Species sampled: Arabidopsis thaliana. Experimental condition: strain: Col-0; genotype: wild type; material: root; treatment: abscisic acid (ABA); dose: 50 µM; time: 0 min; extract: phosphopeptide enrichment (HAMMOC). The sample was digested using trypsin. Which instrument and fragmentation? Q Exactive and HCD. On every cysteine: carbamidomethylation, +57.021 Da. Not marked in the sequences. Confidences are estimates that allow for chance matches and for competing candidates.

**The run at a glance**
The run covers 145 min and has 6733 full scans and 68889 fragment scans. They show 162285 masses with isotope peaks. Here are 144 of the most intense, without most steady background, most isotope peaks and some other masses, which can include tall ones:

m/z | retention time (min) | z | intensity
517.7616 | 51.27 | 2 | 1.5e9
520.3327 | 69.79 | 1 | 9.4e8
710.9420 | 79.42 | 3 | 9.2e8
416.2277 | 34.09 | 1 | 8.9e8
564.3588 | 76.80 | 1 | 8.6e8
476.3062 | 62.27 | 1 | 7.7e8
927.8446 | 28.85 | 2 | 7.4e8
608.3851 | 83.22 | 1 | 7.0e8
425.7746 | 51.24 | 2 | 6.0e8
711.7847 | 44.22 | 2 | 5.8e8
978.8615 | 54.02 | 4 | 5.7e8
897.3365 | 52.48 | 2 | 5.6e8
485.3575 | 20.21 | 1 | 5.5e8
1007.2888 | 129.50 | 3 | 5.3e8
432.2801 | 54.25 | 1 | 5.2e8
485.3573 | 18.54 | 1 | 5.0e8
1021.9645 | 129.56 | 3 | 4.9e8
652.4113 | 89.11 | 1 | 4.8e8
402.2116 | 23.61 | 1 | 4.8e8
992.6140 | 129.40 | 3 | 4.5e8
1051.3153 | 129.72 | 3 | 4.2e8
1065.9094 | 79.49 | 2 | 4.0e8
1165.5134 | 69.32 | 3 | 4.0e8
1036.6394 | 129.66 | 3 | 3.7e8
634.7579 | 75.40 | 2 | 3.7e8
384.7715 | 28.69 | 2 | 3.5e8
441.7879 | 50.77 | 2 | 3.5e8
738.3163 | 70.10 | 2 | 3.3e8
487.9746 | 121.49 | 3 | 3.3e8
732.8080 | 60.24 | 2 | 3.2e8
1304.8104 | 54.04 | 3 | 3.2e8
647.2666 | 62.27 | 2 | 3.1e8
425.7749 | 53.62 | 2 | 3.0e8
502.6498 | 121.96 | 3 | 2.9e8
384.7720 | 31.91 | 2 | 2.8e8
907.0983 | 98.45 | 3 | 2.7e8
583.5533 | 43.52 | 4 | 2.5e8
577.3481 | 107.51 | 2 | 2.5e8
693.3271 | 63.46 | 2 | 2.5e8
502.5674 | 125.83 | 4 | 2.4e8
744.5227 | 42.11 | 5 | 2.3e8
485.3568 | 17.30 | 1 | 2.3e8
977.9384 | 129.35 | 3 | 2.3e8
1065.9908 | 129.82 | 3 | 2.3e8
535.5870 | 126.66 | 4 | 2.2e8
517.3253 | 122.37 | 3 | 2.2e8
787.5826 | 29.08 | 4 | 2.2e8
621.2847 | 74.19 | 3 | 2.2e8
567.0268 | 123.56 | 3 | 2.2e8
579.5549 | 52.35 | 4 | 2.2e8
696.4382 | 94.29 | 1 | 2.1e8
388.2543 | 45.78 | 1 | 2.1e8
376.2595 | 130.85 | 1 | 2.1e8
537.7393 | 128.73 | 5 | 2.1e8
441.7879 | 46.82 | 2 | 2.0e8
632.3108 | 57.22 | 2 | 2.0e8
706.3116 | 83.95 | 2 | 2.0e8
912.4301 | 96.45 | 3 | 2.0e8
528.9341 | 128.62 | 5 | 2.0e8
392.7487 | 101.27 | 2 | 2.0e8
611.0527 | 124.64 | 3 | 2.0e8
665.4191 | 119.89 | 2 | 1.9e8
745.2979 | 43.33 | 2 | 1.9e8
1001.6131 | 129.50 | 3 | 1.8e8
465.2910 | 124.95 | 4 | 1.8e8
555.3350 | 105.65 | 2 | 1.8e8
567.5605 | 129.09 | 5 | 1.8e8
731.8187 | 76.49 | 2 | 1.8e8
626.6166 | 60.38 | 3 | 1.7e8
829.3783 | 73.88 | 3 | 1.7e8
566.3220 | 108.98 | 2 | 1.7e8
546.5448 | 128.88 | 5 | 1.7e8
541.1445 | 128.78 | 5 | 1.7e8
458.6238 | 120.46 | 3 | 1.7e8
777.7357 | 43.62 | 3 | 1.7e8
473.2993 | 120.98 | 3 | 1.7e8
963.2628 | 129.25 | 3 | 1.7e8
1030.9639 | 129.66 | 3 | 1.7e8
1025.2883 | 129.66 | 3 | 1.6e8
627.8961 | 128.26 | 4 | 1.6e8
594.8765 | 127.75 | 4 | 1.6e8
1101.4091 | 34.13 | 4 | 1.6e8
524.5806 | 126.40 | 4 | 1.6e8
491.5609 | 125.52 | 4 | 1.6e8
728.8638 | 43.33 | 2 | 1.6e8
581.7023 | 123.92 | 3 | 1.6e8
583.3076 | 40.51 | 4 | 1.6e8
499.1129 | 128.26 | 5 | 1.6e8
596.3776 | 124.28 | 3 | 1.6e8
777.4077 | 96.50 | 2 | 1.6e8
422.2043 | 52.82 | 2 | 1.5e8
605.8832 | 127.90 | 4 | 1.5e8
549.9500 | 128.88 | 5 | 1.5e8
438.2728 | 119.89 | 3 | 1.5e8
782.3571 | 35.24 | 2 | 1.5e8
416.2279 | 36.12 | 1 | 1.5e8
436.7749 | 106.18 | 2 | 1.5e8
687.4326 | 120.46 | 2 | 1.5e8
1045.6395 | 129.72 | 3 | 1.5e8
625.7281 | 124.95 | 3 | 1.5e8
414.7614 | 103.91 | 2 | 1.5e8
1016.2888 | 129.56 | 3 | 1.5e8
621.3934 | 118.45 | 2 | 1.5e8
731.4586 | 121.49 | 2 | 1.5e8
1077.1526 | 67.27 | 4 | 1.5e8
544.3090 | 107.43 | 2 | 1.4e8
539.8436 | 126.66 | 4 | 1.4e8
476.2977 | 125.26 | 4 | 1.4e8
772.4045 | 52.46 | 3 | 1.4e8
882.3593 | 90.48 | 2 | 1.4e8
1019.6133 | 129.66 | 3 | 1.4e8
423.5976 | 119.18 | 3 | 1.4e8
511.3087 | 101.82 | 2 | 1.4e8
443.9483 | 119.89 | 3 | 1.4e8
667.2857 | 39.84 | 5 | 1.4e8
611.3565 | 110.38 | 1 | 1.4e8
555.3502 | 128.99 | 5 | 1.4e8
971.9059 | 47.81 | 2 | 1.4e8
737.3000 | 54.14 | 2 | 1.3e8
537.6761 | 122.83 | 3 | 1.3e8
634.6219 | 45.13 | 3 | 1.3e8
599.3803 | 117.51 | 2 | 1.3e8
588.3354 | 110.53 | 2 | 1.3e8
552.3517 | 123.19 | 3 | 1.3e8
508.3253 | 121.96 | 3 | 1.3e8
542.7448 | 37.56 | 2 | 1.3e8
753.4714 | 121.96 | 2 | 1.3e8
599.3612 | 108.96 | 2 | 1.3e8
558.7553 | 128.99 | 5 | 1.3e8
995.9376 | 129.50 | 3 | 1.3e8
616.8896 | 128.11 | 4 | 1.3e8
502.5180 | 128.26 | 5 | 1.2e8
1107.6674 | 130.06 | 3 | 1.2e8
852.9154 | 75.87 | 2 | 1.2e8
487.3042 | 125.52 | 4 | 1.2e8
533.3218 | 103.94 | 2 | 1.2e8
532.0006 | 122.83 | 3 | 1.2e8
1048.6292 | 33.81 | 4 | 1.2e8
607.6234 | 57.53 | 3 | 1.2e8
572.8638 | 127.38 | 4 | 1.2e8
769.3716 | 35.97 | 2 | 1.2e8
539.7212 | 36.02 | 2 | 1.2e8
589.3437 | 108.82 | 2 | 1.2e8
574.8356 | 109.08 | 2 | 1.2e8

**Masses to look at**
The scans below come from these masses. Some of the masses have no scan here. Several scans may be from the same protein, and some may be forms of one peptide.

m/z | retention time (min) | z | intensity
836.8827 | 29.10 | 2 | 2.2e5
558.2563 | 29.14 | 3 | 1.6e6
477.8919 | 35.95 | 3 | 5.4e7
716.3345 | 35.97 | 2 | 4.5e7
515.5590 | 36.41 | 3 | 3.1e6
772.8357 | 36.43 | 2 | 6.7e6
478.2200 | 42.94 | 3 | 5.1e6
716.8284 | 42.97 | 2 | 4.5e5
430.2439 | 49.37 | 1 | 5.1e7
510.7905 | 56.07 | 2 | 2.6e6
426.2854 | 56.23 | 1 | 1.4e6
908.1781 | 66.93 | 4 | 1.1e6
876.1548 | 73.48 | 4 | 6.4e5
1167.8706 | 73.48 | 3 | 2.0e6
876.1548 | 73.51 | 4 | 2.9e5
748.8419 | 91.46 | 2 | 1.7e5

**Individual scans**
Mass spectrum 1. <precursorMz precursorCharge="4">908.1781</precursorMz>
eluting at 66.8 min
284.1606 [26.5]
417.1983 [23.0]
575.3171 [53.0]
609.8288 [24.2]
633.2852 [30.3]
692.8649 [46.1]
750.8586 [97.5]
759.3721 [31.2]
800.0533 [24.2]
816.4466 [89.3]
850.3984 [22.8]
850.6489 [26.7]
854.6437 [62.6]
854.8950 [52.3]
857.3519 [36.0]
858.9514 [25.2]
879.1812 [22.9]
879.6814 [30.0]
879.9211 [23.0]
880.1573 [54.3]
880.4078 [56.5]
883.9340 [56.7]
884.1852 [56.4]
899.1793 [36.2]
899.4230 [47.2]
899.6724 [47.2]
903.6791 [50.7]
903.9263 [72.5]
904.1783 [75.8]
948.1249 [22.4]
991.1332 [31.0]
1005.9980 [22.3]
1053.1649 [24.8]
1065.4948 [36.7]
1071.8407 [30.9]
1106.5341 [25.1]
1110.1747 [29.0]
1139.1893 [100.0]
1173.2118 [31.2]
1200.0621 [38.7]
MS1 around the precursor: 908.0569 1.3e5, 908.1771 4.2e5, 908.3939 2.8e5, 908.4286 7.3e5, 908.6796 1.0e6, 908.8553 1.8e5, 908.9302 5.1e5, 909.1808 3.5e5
Best match: ITSDGGQEETTLGESNPLKGDPSS[+79.9663]PHVPEESVKK, 90%
Fragment assignments: b3-H2O at 284.1606, b4 at 417.1983, y10 2+ at 575.3171, y11-H3PO4 2+ at 609.8288, y13 2+ at 750.8586, y22 3+ at 800.0533, y7 at 816.4466, y32 4+ at 854.6437, y32 4+ M+1 at 854.8950, parent-H2O 4+ at 903.6791, parent-NH3 4+ at 903.9263, parent-NH3 4+ M+1 at 904.1783, y26 3+ at 948.1249, y27 3+ at 991.1332, y18 2+ at 1005.9980, b21 2+ at 1065.4948, y30 3+ at 1071.8407, y20 2+ at 1106.5341, y31 3+ at 1110.1747, y32 3+ at 1139.1893

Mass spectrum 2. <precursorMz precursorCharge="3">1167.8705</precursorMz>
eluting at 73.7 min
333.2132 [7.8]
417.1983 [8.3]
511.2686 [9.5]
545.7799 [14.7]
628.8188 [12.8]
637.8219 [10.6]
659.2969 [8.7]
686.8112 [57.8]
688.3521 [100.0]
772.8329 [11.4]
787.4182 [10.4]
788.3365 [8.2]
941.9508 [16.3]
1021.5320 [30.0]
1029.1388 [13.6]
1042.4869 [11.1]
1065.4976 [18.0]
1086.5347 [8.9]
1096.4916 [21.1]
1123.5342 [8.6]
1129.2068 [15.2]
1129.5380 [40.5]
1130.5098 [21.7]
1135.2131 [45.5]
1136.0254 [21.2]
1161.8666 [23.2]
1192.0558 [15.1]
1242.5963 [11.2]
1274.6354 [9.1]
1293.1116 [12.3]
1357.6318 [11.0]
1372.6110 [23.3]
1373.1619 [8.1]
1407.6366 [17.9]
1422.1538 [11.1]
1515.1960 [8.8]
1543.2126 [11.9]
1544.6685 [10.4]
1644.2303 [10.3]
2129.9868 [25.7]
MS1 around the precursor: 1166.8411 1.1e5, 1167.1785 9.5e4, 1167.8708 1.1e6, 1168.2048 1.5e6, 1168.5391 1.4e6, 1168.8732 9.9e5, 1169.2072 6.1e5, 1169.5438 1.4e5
Against scan 1, the neutral mass is about 128.09 Da lighter. Shared peaks include scan 1's b4 and b21 2+. Moved by the same mass, divided by the ion's charge: scan 1's y7 to 688.3521 (y6 here), y10 2+ to 511.2686 (y9 2+ here), y13 2+ to 686.8112 (y12 2+ here), y18 2+ to 941.9508 (y17 2+ here), y20 2+ to 1042.4869 (y19 2+ here).
Best match: ITSDGGQEETTLGESNPLKGDPSS[+79.9663]PHVPEESVK, 95%
Fragment assignments: y3 at 333.2132, b4 at 417.1983, y9 2+ at 511.2686, y10-H3PO4 2+ at 545.7799, y12-H3PO4 2+ at 637.8219, b7 at 659.2969, y12 2+ at 686.8112, y6 at 688.3521, y14 2+ at 772.8329, y7 at 787.4182, b8 at 788.3365, y17 2+ at 941.9508, y9 at 1021.5320, y19 2+ at 1042.4869, b21 2+ at 1065.4976, y21-H3PO4 2+ at 1086.5347, y31 3+ at 1096.4916, parent-H3PO4 3+ at 1135.2131, parent-H2O 3+ at 1161.8666, y22 2+ at 1192.0558, y23 2+ at 1242.5963, y12-H3PO4 at 1274.6354, y24 2+ at 1293.1116, y25 2+ at 1357.6318, y12 at 1372.6110, y26-H3PO4 2+ at 1373.1619, b27 2+ at 1407.6366, y26 2+ at 1422.1538, y29 2+ at 1543.2126, y14 at 1544.6685, y31 2+ at 1644.2303, b21 at 2129.9868

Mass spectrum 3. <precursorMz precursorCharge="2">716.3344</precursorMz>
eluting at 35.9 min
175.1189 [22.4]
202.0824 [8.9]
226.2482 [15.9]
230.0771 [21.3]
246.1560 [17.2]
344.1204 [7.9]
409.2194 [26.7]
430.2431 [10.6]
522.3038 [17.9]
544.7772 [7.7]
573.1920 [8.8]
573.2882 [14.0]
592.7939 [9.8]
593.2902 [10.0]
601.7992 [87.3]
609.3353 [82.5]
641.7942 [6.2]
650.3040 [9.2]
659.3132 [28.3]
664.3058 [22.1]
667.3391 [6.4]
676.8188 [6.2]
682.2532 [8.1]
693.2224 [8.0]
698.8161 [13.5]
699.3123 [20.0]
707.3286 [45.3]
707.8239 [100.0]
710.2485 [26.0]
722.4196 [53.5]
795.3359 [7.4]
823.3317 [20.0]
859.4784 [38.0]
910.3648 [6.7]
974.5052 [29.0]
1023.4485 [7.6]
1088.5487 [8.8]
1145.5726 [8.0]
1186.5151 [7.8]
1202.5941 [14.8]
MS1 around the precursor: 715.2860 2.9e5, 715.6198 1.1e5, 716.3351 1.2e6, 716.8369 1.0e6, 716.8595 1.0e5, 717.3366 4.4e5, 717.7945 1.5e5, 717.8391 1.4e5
Best match: NDGGNDHISLYAR, 99%
Fragment assignments: y1 at 175.1189, a2 at 202.0824, b2 at 230.0771, y2 at 246.1560, b4 at 344.1204, y3 at 409.2194, y7 2+ at 430.2431, y4 at 522.3038, y9 2+ at 544.7772, b6 at 573.1920, y10 2+ at 573.2882, y11-H2O 2+ at 592.7939, y11-NH3 2+ at 593.2902, y11 2+ at 601.7992, y5 at 609.3353, y12-H2O 2+ at 650.3040, y12 2+ at 659.3132, a7 at 682.2532, b7-NH3 at 693.2224, parent-H2O 2+ at 707.3286, parent-NH3 2+ at 707.8239, b7 at 710.2485, y6 at 722.4196, a8 at 795.3359, b8 at 823.3317, y7 at 859.4784, b9 at 910.3648, y8 at 974.5052, b10 at 1023.4485, y9 at 1088.5487, y10 at 1145.5726, b11 at 1186.5151, y11 at 1202.5941

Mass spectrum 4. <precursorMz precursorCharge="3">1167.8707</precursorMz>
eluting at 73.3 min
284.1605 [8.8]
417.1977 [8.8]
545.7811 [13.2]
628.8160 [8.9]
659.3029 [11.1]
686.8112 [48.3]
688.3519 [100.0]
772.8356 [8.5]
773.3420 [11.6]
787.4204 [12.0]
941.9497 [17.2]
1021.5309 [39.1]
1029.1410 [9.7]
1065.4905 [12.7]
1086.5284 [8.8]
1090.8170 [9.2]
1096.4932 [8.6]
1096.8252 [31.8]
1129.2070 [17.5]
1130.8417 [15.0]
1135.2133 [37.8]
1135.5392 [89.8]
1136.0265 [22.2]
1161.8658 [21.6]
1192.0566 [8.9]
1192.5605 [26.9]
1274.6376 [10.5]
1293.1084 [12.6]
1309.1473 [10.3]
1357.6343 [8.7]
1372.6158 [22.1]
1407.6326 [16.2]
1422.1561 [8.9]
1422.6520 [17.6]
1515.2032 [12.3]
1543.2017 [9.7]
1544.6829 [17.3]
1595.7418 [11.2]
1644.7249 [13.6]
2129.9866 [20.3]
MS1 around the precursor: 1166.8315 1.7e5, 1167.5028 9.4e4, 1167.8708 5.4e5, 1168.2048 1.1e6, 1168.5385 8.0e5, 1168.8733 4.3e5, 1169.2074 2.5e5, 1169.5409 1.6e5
The same precursor as scan 2 and at about the same time. The peaks in common include scan 2's y14 2+, y17 2+, y22 2+, y24 2+, y25 2+, y26 2+, y29 2+ and y31 3+.
Best match: ITSDGGQEETTLGESNPLKGDPSS[+79.9663]PHVPEESVK, 85%; another sequence or form, 15%
Fragment assignments: b3-H2O at 284.1605, b4 at 417.1977, y10-H3PO4 2+ at 545.7811, b7 at 659.3029, y12 2+ at 686.8112, y6 at 688.3519, y14 2+ at 772.8356, y14 2+ M+1 at 773.3420, y7 at 787.4204, y17 2+ at 941.9497, y9 at 1021.5309, b21 2+ at 1065.4905, y21-H3PO4 2+ at 1086.5284, y31 3+ at 1096.4932, y31 3+ M+1 at 1096.8252, parent-H3PO4 3+ at 1135.2133, parent-H3PO4 3+ M+1 at 1135.5392, parent-H2O 3+ at 1161.8658, y22 2+ at 1192.0566, y12-H3PO4 at 1274.6376, y24 2+ at 1293.1084, y25 2+ at 1357.6343, y12 at 1372.6158, b27 2+ at 1407.6326, y26 2+ at 1422.1561, y26 2+ M+1 at 1422.6520, y29 2+ at 1543.2017, b21 at 2129.9866

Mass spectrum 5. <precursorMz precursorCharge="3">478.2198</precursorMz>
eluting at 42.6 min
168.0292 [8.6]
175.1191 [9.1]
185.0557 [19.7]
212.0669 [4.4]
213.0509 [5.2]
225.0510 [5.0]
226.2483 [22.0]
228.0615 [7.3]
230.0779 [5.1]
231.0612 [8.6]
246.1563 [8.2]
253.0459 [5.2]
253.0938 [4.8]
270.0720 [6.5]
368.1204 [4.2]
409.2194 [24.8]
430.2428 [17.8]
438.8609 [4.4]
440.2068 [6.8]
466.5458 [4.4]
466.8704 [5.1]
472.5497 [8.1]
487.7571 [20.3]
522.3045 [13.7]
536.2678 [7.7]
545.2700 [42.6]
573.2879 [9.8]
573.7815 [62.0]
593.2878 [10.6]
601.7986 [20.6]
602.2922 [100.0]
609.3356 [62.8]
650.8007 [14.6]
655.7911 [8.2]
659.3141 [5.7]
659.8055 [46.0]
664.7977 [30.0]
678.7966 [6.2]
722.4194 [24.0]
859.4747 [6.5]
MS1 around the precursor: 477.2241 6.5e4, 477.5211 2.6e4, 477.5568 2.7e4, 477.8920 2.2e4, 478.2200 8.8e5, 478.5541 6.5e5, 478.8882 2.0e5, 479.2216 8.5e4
Compared with scan 3, the neutral mass is about 0.98 Da heavier. Recurring here: that scan's y1, y2, y3, y4, y5, y6, y7 and y7 2+. Shifted by that mass, divided by the ion's charge: that scan's y9 2+ to 545.2700, y10 2+ to 573.7815, y11 2+ to 602.2922, y12 2+ to 659.8055.
Best match: NDGGN[+0.9840]DHISLYAR, 98%
Fragment assignments: y1 at 175.1191, b2-H2O at 212.0669, b2-NH3 at 213.0509, b2 at 230.0779, int. N[+0.9840]D at 231.0612, y2 at 246.1563, int. DH at 253.0938, b3-NH3 at 270.0720, int. N[+0.9840]DH at 368.1204, y3 at 409.2194, y7 2+ at 430.2428, y12 3+ at 440.2068, parent-NH3 3+ at 472.5497, y8 2+ at 487.7571, y4 at 522.3045, y9-H2O 2+ at 536.2678, y9 2+ at 545.2700, y10 2+ at 573.7815, y11-H2O 2+ at 593.2878, y11 2+ at 602.2922, y5 at 609.3356, y12-H2O 2+ at 650.8007, y12 2+ at 659.8055, y6 at 722.4194, y7 at 859.4747

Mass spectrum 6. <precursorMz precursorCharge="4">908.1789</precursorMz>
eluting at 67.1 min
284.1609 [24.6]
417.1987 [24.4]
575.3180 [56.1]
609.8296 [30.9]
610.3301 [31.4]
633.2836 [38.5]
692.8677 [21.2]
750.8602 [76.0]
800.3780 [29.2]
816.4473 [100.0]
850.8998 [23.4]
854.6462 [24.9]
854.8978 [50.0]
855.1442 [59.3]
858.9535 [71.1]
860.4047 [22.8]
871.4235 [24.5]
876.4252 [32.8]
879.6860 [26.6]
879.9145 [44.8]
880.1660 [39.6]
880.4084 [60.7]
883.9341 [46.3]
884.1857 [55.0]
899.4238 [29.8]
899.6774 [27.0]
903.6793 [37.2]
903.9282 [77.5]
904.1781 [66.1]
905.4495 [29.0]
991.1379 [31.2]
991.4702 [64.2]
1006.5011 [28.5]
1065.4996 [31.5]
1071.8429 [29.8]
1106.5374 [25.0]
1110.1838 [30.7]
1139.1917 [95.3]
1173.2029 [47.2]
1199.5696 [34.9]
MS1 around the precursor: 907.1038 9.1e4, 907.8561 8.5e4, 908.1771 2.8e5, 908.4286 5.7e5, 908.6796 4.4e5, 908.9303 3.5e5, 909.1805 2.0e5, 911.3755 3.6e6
The same precursor as scan 1 and at about the same time. Recurring here: scan 1's y10 2+, y13 2+, y20 2+, y27 3+, y30 3+, y31 3+, y32 3+ and y32 4+.
Best match: ITSDGGQEETTLGESNPLKGDPSS[+79.9663]PHVPEESVKK, 85%; another sequence or form, 15%
Fragment assignments: b3-H2O at 284.1609, b4 at 417.1987, y10 2+ at 575.3180, y11-H3PO4 2+ at 609.8296, y11-H3PO4 2+ M+1 at 610.3301, y13 2+ at 750.8602, y7 at 816.4473, y32 4+ at 854.6462, y32 4+ M+1 at 854.8978, y32 4+ M+2 at 855.1442, y24 3+ at 871.4235, parent-H2O 4+ at 903.6793, parent-NH3 4+ at 903.9282, parent-NH3 4+ M+1 at 904.1781, y27 3+ at 991.1379, y27 3+ M+1 at 991.4702, b21 2+ at 1065.4996, y30 3+ at 1071.8429, y20 2+ at 1106.5374, y31 3+ at 1110.1838, y32 3+ at 1139.1917, y22 2+ at 1199.5696

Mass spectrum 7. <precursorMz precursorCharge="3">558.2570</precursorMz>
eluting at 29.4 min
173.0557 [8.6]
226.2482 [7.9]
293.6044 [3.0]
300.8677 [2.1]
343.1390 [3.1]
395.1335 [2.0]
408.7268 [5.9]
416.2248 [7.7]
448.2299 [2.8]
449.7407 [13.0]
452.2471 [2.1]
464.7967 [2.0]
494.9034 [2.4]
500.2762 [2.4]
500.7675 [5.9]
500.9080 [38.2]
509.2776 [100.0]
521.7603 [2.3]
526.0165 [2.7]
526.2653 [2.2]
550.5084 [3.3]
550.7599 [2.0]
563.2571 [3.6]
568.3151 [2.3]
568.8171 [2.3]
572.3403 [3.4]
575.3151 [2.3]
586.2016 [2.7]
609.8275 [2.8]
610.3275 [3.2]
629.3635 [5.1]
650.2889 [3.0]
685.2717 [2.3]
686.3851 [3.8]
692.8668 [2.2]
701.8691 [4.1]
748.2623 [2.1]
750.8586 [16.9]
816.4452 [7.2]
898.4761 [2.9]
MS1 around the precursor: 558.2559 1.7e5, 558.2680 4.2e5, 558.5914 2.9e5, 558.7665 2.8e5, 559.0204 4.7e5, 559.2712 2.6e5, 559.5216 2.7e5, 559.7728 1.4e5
Compared with scan 1, the neutral mass is about 1956.93 Da lighter. Shared peaks include scan 1's y7, y10 2+ and y13 2+.
Best match: GDPSS[+79.9663]PHVPEESVKK, 90%
Fragment assignments: b2 at 173.0557, y7 2+ at 408.7268, y13 3+ at 500.9080, y5-H2O at 572.3403, y10 2+ at 575.3151, int. PSS[+79.9663]PH at 586.2016, y11-H3PO4 2+ at 609.8275, y11-H3PO4 2+ M+1 at 610.3275, int. PSS[+79.9663]PHV at 685.2717, y13-H3PO4 2+ at 701.8691, y13 2+ at 750.8586, y7 at 816.4452

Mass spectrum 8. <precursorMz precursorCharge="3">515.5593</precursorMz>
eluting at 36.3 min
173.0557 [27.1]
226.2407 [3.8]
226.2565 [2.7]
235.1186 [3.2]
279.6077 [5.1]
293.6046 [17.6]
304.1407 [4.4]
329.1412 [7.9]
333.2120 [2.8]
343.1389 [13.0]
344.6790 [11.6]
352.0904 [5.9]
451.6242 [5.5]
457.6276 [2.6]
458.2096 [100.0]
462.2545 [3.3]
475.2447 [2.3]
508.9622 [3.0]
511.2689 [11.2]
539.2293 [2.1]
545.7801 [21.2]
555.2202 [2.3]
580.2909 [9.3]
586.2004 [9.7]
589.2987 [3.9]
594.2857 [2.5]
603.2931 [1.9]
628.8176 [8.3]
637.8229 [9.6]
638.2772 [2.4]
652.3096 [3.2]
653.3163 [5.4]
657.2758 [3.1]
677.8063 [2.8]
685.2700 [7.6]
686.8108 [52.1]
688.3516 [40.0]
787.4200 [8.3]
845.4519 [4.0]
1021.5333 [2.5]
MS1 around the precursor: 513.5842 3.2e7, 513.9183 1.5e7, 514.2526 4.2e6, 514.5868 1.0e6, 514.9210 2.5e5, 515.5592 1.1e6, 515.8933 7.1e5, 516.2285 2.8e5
Compared with scan 7, the neutral mass is about 128.09 Da lighter. Shared peaks include that scan's b2. Moved by the same mass, divided by the ion's charge: that scan's y7 to 688.3516 (y6 here), y7 2+ to 344.6790 (y6 2+ here), y10 2+ to 511.2689 (y9 2+ here), y13 2+ to 686.8108 (y12 2+ here), y13 3+ to 458.2096 (y12 3+ here).
Best match: GDPSS[+79.9663]PHVPEESVK, 98%
Fragment assignments: b2 at 173.0557, int. PH at 235.1186, y3 at 333.2120, y6 2+ at 344.6790, int. PSS[+79.9663] at 352.0904, y12 3+ at 458.2096, y4 at 462.2545, y9 2+ at 511.2689, y10-H3PO4 2+ at 545.7801, int. PSS[+79.9663]PH at 586.2004, y11-H3PO4 2+ at 589.2987, y12-H3PO4 2+ at 637.8229, y12-H2O 2+ at 677.8063, int. PSS[+79.9663]PHV at 685.2700, y12 2+ at 686.8108, y6 at 688.3516, y7 at 787.4200, y9 at 1021.5333

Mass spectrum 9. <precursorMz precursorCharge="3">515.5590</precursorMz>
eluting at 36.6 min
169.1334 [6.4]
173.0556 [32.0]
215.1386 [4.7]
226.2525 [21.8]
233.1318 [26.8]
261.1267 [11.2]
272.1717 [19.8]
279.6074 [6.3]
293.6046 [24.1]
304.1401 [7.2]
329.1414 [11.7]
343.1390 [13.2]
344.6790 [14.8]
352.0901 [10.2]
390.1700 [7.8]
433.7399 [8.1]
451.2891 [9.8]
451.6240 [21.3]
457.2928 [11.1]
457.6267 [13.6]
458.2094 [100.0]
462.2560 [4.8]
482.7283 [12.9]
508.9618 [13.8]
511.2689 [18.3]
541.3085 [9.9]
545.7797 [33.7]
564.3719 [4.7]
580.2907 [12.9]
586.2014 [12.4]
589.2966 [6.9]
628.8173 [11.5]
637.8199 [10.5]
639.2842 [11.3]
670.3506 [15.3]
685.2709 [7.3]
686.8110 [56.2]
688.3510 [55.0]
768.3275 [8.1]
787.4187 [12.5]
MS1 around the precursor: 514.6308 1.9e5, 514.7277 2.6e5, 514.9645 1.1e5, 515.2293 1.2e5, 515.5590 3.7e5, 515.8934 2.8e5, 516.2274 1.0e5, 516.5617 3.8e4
The same precursor as scan 8 and at about the same time. Recurring here: scan 8's b2, y4, y6, y6 2+, y7, y9 2+, y12 2+ and y12 3+.
Best match: GDPSS[+79.9663]PHVPEESVK, 98%
Fragment assignments: b2 at 173.0556, y6 2+ at 344.6790, int. PSS[+79.9663] at 352.0901, y12 3+ at 458.2094, y4 at 462.2560, y9 2+ at 511.2689, y10-H3PO4 2+ at 545.7797, int. PSS[+79.9663]PH at 586.2014, y11-H3PO4 2+ at 589.2966, y12-H3PO4 2+ at 637.8199, int. PSS[+79.9663]PHV at 685.2709, y12 2+ at 686.8110, y6 at 688.3510, y7 at 787.4187

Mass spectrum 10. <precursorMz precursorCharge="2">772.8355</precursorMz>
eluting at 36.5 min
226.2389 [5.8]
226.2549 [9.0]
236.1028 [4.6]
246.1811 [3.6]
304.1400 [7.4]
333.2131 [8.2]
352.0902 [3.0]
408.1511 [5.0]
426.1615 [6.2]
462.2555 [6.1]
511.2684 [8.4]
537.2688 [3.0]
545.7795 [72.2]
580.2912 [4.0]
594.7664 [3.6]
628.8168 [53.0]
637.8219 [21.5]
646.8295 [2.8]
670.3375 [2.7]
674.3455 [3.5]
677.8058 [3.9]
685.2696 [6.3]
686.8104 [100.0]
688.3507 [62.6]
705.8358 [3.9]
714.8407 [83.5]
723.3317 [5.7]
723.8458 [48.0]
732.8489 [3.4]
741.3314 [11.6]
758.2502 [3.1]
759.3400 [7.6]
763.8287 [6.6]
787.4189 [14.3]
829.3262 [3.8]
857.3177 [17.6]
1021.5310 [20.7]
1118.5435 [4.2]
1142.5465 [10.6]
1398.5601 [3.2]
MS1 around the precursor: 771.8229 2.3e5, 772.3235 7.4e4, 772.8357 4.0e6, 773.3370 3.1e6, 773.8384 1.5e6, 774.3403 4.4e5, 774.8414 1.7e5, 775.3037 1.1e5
Same neutral mass as scan 8, in a different charge state and at about the same time. Shared peaks include that scan's y3, y4, y6, y7, y9, y9 2+ and y12 2+.
Best match: GDPSS[+79.9663]PHVPEESVK, 99%
Fragment assignments: y2 at 246.1811, y3 at 333.2131, int. PSS[+79.9663] at 352.0902, b5-H3PO4 at 426.1615, y4 at 462.2555, y9 2+ at 511.2684, y10-H3PO4 2+ at 545.7795, y10 2+ at 594.7664, y12-H3PO4 2+ at 637.8219, y6-H2O at 670.3375, y12-H2O 2+ at 677.8058, int. PSS[+79.9663]PHV at 685.2696, y12 2+ at 686.8104, y6 at 688.3507, parent-H3PO4 2+ at 723.8458, b7 at 758.2502, b8-H3PO4 at 759.3400, parent-H2O 2+ at 763.8287, y7 at 787.4189, a8 at 829.3262, b8 at 857.3177, y9 at 1021.5310, b13 at 1398.5601

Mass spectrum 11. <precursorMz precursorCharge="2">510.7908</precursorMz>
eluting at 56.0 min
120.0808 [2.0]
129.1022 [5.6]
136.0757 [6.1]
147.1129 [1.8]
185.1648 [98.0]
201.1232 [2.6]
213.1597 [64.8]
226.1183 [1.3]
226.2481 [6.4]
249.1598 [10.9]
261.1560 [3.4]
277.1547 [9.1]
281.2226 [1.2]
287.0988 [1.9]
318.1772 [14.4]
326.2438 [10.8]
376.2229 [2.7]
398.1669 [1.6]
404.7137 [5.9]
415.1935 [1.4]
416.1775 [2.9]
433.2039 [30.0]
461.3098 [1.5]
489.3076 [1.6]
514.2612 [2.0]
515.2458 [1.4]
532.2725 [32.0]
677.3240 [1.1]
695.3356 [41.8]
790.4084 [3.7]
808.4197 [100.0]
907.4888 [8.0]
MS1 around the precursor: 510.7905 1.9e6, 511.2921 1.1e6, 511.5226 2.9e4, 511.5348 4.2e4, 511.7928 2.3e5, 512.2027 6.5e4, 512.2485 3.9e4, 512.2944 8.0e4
Best match: LVLYVN[+0.9840]GNK, 99%
Fragment assignments: y1-H2O at 129.1022, Y immonium at 136.0757, y1 at 147.1129, a2 at 185.1648, b2 at 213.1597, int. LY-CO at 249.1598, y2 at 261.1560, int. LY at 277.1547, int. N[+0.9840]GN at 287.0988, y3 at 318.1772, b3 at 326.2438, int. VLY at 376.2229, y7 2+ at 404.7137, y4-H2O at 415.1935, y4-NH3 at 416.1775, y4 at 433.2039, a4 at 461.3098, b4 at 489.3076, y5-NH3 at 515.2458, y5 at 532.2725, y6 at 695.3356, y7 at 808.4197, y8 at 907.4888

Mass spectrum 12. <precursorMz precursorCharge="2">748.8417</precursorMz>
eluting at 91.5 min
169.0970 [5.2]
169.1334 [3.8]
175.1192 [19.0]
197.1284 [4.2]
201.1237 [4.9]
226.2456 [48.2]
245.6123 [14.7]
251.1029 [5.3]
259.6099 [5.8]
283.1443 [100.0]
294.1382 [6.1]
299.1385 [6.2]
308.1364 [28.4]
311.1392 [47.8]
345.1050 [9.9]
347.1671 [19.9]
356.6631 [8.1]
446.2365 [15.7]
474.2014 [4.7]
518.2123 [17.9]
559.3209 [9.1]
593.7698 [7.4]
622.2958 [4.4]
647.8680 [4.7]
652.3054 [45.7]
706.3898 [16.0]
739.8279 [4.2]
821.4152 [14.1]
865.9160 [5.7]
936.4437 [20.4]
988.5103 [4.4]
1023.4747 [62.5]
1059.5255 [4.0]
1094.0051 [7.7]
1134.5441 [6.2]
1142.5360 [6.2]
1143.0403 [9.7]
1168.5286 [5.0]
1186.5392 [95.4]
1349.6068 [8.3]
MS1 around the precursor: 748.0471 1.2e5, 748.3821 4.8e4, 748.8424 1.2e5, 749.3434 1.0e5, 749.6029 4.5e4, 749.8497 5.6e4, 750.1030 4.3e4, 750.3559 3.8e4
Best match: FYYSDDFLVGDR, 99%
Fragment assignments: y1 at 175.1192, int. YS at 251.1029, a2 at 283.1443, b2 at 311.1392, y3 at 347.1671, y4 at 446.2365, b3 at 474.2014, y5 at 559.3209, y10 2+ at 593.7698, y6 at 706.3898, parent-H2O 2+ at 739.8279, y7 at 821.4152, y8 at 936.4437, y9 at 1023.4747, y10-H2O at 1168.5286, y10 at 1186.5392, y11 at 1349.6068

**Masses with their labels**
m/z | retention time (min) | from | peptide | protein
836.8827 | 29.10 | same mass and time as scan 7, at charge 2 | GDPSS[+79.9663]PHVPEESVKK | ARID5
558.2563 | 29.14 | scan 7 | GDPSS[+79.9663]PHVPEESVKK | ARID5
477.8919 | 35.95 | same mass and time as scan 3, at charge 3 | NDGGNDHISLYAR | TRAF-like family protein (A0A1P8BA53)
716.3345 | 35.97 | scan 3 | NDGGNDHISLYAR | TRAF-like family protein (A0A1P8BA53)
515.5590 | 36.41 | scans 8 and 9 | GDPSS[+79.9663]PHVPEESVK | ARID5
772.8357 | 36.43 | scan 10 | GDPSS[+79.9663]PHVPEESVK | ARID5
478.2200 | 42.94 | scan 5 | NDGGN[+0.9840]DHISLYAR | TRAF-like family protein (A0A1P8BA53)
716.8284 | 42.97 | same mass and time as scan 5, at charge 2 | NDGGN[+0.9840]DHISLYAR | TRAF-like family protein (A0A1P8BA53)
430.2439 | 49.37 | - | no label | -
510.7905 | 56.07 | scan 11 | LVLYVN[+0.9840]GNK | TRAF-like family protein (A0A1P8BA53)
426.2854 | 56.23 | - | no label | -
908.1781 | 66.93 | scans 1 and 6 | ITSDGGQEETTLGESNPLKGDPSS[+79.9663]PHVPEESVKK | ARID5
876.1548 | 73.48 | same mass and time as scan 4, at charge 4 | ITSDGGQEETTLGESNPLKGDPSS[+79.9663]PHVPEESVK | ARID5
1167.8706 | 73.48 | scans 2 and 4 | ITSDGGQEETTLGESNPLKGDPSS[+79.9663]PHVPEESVK | ARID5
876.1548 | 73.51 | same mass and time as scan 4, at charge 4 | ITSDGGQEETTLGESNPLKGDPSS[+79.9663]PHVPEESVK | ARID5
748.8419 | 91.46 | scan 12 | FYYSDDFLVGDR | a variant or close relative of TRAF-like family protein (A0A1P8BA53)

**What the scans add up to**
- Scans 1, 2, 4, 6, 7, 8, 9 and 10: 4 peptides of AT-rich interactive domain-containing protein 5 (ARID5, Q0WNR6). These scans cover residues 89-122 of its 434 residues.
- Scans 3, 5, 11 and 12: 3 peptides of TRAF-like family protein (At5g26280, A0A1P8BA53) or of its close relatives.